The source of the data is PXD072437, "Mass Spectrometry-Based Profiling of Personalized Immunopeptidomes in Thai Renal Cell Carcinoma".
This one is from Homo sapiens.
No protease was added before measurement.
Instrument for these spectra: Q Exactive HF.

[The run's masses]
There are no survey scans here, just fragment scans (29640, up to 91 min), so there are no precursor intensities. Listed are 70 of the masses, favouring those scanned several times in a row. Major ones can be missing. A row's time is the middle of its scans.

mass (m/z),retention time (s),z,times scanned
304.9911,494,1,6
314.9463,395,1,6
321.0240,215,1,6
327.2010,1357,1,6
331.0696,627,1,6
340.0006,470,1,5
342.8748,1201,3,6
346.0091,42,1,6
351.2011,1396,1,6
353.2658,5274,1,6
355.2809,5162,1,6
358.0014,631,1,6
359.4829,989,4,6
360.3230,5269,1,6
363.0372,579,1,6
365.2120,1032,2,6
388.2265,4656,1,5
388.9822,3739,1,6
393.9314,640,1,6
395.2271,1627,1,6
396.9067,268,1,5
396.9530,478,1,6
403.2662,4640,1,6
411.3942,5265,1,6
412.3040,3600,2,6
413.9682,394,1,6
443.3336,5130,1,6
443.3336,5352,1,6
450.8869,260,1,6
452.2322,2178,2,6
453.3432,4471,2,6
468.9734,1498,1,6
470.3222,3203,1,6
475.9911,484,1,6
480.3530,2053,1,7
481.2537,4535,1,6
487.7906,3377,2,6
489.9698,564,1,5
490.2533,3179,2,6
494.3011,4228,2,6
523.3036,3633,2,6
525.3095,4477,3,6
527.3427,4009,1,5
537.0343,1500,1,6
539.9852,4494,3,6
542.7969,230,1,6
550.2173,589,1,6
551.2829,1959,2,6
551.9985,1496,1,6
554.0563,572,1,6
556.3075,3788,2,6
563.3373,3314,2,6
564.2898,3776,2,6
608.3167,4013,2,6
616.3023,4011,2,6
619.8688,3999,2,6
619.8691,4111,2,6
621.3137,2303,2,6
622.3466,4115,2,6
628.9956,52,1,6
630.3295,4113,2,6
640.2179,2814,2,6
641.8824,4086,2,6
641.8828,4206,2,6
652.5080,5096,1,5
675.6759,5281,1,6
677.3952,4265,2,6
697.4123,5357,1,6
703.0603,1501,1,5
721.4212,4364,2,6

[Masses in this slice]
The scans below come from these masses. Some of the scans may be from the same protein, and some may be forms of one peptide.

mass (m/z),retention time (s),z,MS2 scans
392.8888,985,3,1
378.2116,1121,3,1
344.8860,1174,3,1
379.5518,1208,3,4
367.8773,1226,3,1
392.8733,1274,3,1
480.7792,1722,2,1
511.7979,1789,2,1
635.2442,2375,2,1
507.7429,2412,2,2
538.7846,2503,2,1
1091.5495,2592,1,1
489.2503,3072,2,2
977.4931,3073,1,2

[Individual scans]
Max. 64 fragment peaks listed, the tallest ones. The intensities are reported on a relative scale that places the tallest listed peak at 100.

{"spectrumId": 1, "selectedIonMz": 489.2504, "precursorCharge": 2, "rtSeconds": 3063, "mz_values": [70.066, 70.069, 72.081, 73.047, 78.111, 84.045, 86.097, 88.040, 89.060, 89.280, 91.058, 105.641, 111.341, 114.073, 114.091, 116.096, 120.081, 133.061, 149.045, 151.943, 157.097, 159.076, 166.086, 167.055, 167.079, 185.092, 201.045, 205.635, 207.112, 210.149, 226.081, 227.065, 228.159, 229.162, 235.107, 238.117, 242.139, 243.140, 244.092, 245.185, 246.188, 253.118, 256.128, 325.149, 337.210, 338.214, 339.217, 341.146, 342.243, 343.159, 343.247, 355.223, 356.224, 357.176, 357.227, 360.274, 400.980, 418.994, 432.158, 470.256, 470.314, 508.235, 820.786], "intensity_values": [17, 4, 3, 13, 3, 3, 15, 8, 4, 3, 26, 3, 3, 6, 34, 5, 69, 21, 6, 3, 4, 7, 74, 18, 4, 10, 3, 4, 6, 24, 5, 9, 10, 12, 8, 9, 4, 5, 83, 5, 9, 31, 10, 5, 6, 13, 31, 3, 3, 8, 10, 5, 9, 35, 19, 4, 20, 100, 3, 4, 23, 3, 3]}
Peptide call: DQILPSASF - 0.98
Protein: CCR4-NOT transcription complex subunit 6-like (CNOT6L, Q96LI5)
What each peak is:
  70.066 imm(P)
  84.045 imm(Q-NH3)
  86.097 imm(L/I)
  88.040 a1
  120.081 imm(F)
  166.086 y1
  226.081 b2-H2O
  227.065 b2-NH3
  235.107 y2-H2O
  238.117 int(PSA-H2O)
  244.092 b2
  253.118 y2
  256.128 int(PSA)
  343.159 int(PSAS)
  357.176 b3
  470.256 b4
  508.235 y5

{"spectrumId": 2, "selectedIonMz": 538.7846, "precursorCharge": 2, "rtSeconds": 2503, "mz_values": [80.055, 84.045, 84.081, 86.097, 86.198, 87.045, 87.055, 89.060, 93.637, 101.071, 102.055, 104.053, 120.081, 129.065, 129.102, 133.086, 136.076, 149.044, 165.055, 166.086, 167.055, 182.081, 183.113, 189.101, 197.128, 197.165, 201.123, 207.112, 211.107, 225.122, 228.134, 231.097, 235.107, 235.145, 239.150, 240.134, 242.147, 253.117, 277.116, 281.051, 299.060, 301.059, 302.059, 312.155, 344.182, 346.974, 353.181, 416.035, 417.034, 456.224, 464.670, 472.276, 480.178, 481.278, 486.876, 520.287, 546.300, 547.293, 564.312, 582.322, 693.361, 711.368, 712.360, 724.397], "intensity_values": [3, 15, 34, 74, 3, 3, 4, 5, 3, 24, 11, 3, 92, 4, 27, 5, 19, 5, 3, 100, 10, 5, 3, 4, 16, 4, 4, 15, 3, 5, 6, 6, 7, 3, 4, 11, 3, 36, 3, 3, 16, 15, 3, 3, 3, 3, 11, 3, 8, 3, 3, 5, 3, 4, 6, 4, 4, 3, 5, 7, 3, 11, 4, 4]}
Peptide call: [Gln->pyro-Glu]-QIQKTEISF - 0.99
Protein: Sodium/potassium-transporting ATPase subunit beta-1 (ATP1B1, P05026)
What each peak is:
  84.045 a1
  84.081 imm(K-NH3)
  86.097 imm(L/I)
  101.071 imm(Q)
  102.055 imm(E)
  120.081 imm(F)
  166.086 y1
  183.113 int(IS-H2O)
  197.128 a2
  201.123 int(IS)
  207.112 b2-H2O
  225.122 b2
  231.097 int(TE)
  235.107 y2-H2O
  242.147 int(IQ)
  253.117 y2
  344.182 int(TEI)
  353.181 b3
  472.276 int(KTEI)
  481.278 b4
  564.312 b5-H2O
  582.322 b5
  693.361 b6-H2O
  711.368 b6

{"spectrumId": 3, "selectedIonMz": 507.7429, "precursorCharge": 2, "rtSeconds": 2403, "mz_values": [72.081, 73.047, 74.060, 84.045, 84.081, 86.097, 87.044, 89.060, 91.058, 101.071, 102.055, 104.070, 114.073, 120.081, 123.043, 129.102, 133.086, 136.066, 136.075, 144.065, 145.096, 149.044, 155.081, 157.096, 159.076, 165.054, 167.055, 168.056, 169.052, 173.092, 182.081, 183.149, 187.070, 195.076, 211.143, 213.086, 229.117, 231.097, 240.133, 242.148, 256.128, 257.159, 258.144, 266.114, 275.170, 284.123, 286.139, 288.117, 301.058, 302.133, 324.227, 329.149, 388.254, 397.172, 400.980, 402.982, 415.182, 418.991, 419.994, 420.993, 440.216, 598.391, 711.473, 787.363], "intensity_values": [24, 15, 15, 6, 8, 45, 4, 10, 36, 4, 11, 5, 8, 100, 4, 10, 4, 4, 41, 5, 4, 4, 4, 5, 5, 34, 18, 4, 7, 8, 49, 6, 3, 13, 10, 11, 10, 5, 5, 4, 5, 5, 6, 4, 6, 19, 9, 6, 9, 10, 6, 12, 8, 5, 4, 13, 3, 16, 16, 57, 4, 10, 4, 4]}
Peptide call: no confident match

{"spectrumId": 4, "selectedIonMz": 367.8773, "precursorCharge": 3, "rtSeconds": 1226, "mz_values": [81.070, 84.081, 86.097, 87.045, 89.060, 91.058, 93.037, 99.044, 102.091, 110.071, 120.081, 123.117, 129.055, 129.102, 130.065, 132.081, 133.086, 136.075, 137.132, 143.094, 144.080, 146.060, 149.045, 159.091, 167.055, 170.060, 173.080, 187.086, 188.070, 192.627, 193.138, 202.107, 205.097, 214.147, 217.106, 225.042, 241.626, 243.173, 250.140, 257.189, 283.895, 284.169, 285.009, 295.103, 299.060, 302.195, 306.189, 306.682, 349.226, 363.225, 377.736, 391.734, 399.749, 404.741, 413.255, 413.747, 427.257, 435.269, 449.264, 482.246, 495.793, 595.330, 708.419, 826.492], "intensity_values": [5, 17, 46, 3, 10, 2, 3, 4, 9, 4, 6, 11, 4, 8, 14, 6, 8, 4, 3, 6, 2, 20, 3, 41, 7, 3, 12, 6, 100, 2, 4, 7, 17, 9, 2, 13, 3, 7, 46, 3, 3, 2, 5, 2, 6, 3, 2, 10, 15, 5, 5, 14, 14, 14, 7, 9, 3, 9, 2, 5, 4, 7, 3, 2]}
Peptide call: RARDIITAW - 0.99
Protein: Interleukin-1 receptor-associated kinase 1 (IRAK1, P51617)
What each peak is:
  86.097 imm(L/I)
  159.091 imm(W)
  187.086 y1-H2O
  192.627 b3^2
  205.097 y1
  241.626 b4-NH3^2
  250.140 b4^2
  306.682 b5^2
  363.225 b6^2
  404.741 b7-H2O^2
  413.747 b7^2
  449.264 b8^2
  482.246 b4-NH3
  595.330 b5-NH3
  708.419 b6-NH3
  826.492 b7

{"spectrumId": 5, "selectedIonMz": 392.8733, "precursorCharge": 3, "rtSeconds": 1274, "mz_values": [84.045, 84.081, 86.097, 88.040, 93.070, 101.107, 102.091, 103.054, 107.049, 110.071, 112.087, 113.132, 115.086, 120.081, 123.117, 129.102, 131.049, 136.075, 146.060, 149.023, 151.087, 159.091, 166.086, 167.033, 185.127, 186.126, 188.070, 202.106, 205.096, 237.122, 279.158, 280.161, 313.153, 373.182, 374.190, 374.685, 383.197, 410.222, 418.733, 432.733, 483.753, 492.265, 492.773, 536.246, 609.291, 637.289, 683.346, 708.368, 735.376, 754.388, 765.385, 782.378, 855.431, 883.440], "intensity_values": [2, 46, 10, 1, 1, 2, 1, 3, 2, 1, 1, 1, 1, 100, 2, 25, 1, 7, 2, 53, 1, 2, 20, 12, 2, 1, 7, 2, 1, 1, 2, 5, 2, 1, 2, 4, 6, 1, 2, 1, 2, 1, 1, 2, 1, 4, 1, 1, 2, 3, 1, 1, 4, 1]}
Peptide call: KTYTDRVFF - 0.99
Protein: Plexin-B2 (PLXNB2, O15031)
What each peak is:
  84.081 imm(K-NH3)
  88.040 imm(D)
  101.107 a1
  112.087 imm(R-NH3)
  120.081 imm(F)
  136.075 imm(Y)
  166.086 y1
  313.153 y2
  373.182 int(TDR)
  374.190 b6-H2O^2
  374.685 b6-NH3^2
  383.197 b6^2
  432.733 b7^2
  536.246 int(YTDR)
  609.291 b5
  683.346 y5
  765.385 b6

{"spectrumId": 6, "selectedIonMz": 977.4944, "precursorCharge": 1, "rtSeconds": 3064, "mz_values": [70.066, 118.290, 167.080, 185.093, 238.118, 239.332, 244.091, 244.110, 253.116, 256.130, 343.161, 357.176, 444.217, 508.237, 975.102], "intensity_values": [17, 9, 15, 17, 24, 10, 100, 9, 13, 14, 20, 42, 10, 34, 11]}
Same neutral mass as scan 1, in a different charge state and at about the same time. Shared peaks include that scan's b2, b3, y2 and y5.
Peptide call: DQILPSASF - 0.98
Protein: CCR4-NOT transcription complex subunit 6-like (CNOT6L, Q96LI5)
What each peak is:
  70.066 imm(P)
  167.080 int(PS-H2O)
  185.093 int(PS)
  238.118 int(PSA-H2O)
  244.091 b2
  253.116 y2
  256.130 int(PSA)
  343.161 int(PSAS)
  357.176 b3
  508.237 y5

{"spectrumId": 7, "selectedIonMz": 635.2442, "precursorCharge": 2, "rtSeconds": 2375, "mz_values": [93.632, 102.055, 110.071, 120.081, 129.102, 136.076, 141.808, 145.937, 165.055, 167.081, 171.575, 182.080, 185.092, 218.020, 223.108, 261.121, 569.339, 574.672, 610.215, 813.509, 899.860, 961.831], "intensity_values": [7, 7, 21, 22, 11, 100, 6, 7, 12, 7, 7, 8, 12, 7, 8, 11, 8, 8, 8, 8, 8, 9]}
Peptide call: none found

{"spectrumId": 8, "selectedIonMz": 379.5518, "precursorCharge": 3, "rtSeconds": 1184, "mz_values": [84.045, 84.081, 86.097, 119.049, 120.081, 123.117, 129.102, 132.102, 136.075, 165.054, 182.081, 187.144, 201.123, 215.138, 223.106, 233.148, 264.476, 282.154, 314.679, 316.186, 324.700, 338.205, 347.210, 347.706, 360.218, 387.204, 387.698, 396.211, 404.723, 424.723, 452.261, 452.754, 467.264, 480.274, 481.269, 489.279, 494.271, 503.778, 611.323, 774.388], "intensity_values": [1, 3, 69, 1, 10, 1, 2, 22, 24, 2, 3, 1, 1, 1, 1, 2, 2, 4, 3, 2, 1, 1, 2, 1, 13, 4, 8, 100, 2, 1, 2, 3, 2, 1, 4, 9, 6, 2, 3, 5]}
Peptide call: YSRRIDITL - 0.90
Protein: Galectin-3-binding protein (LGALS3BP, Q08380)
What each peak is:
  86.097 imm(L/I)
  132.102 y1
  136.075 imm(Y)
  215.138 y2-H2O
  223.106 a2
  233.148 y2
  282.154 b4^2
  387.204 b6-H2O^2
  387.698 b6-NH3^2
  396.211 b6^2
  452.754 b7^2
  494.271 b8-H2O^2
  774.388 b6-NH3

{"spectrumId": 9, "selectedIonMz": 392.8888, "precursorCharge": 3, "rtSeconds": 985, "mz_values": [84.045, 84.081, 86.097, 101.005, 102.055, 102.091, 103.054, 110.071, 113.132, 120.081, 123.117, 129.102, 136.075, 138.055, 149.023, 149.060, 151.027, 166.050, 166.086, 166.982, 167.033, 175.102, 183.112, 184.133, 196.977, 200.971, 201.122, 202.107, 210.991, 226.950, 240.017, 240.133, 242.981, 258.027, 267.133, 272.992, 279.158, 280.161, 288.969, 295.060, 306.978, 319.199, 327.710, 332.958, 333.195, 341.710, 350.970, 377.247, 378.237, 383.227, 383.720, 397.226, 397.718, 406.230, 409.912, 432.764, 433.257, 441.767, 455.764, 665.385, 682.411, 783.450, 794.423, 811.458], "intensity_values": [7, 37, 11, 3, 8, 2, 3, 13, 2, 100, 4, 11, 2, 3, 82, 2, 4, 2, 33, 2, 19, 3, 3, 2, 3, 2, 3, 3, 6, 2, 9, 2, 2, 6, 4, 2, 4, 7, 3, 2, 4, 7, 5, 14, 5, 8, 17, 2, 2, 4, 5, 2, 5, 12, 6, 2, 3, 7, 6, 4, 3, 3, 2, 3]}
Peptide call: KLRFHEVTF - 0.98
Protein: Retroelement silencing factor 1 (RESF1, Q9HCM1)
What each peak is:
  84.045 imm(E-H2O)
  84.081 imm(K-NH3)
  86.097 imm(L/I)
  102.055 imm(E)
  110.071 imm(H)
  120.081 imm(F)
  166.086 y1
  267.133 y2
  333.195 b5-NH3^2
  341.710 b5^2
  397.226 b6-H2O^2
  397.718 b6-NH3^2
  406.230 b6^2
  455.764 b7^2
  665.385 b5-NH3
  682.411 b5
  794.423 b6-NH3
  811.458 b6

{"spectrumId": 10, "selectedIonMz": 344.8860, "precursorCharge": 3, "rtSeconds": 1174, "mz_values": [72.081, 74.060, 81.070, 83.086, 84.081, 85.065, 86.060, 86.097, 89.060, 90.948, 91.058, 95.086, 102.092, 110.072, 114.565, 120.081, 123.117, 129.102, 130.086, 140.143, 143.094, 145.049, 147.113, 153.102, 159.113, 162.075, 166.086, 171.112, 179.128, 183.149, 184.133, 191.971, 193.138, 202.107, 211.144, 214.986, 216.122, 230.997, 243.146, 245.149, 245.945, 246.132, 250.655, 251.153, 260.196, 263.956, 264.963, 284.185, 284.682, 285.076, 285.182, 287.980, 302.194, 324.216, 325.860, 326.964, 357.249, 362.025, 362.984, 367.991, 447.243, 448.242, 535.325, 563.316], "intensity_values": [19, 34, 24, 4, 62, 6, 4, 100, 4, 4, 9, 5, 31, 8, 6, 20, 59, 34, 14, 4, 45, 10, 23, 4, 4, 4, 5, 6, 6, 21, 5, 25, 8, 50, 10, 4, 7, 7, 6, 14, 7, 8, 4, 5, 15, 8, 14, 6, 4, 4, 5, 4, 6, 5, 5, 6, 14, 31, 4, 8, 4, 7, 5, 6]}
Peptide call: KIFSSLPLK - 0.85
Protein: Retroelement silencing factor 1 (RESF1, Q9HCM1)
What each peak is:
  74.060 y1^2
  84.081 imm(K-NH3)
  86.097 imm(L/I)
  120.081 imm(F)
  129.102 y1-H2O
  130.086 y1-NH3
  147.113 y1
  179.128 y3^2
  260.196 y2
  357.249 y3
  535.325 a5
  563.316 b5

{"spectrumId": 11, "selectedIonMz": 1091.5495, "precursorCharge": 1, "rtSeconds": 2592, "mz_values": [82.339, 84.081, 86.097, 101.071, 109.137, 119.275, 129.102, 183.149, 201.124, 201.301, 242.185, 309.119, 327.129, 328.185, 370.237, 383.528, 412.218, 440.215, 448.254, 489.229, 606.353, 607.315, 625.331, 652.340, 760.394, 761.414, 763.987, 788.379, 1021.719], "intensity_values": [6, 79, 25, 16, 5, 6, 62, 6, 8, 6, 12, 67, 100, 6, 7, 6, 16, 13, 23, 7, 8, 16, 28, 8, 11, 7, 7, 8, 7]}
Peptide call: [Gln->pyro-Glu]-QSQIKGYVW - 0.98
Protein: Gamma-secretase subunit PEN-2 (PSENEN, Q9NZ42)
What each peak is:
  84.081 imm(K-NH3)
  86.097 imm(L/I)
  101.071 imm(Q)
  327.129 b3
  412.218 a4
  440.215 b4
  448.254 int(KGYV)
  607.315 b6-H2O
  625.331 b6
  652.340 y5
  760.394 a7
  788.379 b7

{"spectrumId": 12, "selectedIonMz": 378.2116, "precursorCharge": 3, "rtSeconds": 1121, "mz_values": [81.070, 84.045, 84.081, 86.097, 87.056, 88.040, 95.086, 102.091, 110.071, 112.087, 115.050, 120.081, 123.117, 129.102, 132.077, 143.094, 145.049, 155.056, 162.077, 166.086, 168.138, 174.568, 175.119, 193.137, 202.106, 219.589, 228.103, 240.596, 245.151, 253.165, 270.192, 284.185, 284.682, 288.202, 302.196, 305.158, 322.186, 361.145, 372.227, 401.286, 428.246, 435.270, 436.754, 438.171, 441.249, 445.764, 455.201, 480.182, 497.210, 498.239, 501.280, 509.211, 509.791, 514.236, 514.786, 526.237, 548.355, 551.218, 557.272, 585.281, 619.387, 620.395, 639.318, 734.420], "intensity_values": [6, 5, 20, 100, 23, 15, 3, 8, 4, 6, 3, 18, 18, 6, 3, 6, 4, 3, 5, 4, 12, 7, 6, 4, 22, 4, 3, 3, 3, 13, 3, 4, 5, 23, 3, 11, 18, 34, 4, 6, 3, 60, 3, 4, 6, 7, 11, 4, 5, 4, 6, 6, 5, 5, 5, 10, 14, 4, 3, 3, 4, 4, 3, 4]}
Peptide call: NQRDALIRF - 0.99
Protein: [F-actin]-monooxygenase MICAL1 (MICAL1, Q8TDZ2)
What each peak is:
  84.045 imm(Q-NH3)
  86.097 imm(L/I)
  87.056 a1
  88.040 imm(D)
  112.087 imm(R-NH3)
  120.081 imm(F)
  166.086 y1
  270.192 int(IR)
  305.158 y2-NH3
  322.186 y2
  435.270 y3
  436.754 y7-H2O^2
  445.764 y7^2
  497.210 b4-NH3
  501.280 y8-NH3^2
  509.791 y8^2
  514.236 b4
  548.355 y4
  585.281 b5
  619.387 y5
  734.420 y6

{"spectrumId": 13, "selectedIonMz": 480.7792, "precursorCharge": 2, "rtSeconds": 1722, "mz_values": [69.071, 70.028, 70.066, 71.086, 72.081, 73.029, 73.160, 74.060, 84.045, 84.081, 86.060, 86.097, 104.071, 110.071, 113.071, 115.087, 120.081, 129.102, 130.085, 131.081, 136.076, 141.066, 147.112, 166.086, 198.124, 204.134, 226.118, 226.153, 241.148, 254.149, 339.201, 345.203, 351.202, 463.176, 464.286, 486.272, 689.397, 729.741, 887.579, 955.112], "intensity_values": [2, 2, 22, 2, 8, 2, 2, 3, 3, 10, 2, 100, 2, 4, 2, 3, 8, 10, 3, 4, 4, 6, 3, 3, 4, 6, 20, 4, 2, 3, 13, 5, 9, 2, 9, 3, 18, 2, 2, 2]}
Peptide call: GTIPQIFGK - 0.99
Protein: Vacuolar protein sorting-associated protein 33A (VPS33A, Q96AX1)
What each peak is:
  70.066 imm(P)
  74.060 imm(T)
  84.045 imm(Q-NH3)
  84.081 imm(K-NH3)
  86.097 imm(L/I)
  120.081 imm(F)
  129.102 y1-H2O
  130.085 y1-NH3
  131.081 a2
  141.066 b2-H2O
  147.112 y1
  198.124 int(PQ-CO)
  204.134 y2
  226.118 int(PQ)
  254.149 b3-H2O
  339.201 int(IPQ)
  345.203 y6^2
  351.202 y3
  464.286 y4
  486.272 int(PQIF)
  689.397 y6

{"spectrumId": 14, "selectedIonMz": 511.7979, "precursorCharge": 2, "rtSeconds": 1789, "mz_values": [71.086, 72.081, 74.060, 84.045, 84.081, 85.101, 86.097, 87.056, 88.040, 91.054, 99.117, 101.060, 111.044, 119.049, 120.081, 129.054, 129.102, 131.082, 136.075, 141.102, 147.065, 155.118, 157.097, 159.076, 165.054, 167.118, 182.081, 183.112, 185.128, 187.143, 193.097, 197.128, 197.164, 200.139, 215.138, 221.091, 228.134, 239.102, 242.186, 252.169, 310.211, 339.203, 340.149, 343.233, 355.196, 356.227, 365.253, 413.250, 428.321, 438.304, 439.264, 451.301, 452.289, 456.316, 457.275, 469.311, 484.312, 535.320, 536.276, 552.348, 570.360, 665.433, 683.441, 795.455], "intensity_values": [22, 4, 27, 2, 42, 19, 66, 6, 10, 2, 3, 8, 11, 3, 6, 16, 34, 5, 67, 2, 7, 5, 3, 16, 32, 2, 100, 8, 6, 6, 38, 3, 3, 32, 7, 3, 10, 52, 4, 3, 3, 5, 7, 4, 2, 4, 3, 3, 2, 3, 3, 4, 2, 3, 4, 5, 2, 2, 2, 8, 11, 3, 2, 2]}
Peptide call: NLKITITGY - 0.99
Protein: BOS complex subunit NOMO1 (NOMO1, Q15155) (or a close relative)
What each peak is:
  74.060 imm(T)
  84.081 imm(K-NH3)
  86.097 imm(L/I)
  87.056 a1
  131.082 int(TG-CO)
  136.075 imm(Y)
  159.076 int(TG)
  182.081 y1
  187.143 int(IT-CO)
  197.128 int(IT-H2O)
  200.139 a2
  215.138 int(IT)
  221.091 y2-H2O
  228.134 b2
  239.102 y2
  242.186 int(LK)
  339.203 b3-NH3
  340.149 y3
  343.233 int(KIT)
  356.227 b3
  451.301 b4-H2O
  452.289 b4-NH3
  456.316 int(LKIT)
  469.311 b4
  552.348 b5-H2O
  570.360 b5
  665.433 b6-H2O
  683.441 b6
  795.455 y7

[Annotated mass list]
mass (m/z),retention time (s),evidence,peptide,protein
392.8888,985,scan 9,KLRFHEVTF,RESF1
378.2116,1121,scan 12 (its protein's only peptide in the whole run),NQRDALIRF,MICAL1 (rests on one peptide)
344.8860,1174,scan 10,KIFSSLPLK,RESF1
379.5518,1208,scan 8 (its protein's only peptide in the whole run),YSRRIDITL,LGALS3BP (rests on one peptide)
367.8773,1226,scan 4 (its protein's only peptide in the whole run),RARDIITAW,IRAK1 (rests on one peptide)
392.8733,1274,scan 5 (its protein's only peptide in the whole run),KTYTDRVFF,PLXNB2 (rests on one peptide)
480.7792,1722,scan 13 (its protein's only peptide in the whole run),GTIPQIFGK,VPS33A (rests on one peptide)
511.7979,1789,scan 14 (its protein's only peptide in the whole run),NLKITITGY,NOMO1 (or a close relative) (rests on one peptide)
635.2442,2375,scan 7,unknown,-
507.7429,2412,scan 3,unknown,-
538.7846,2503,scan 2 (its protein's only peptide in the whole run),[Gln->pyro-Glu]-QIQKTEISF,ATP1B1 (rests on one peptide)
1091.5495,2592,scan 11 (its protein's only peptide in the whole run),[Gln->pyro-Glu]-QSQIKGYVW,PSENEN (rests on one peptide)
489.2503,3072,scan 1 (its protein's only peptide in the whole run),DQILPSASF,CNOT6L (rests on one peptide)
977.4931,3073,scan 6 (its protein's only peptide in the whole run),DQILPSASF,CNOT6L (rests on one peptide)

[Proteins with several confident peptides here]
- Scans 9 and 10: 2 peptides of Retroelement silencing factor 1 (RESF1, Q9HCM1). These scans cover residues 911-919 and 1296-1304 of its 1747 residues.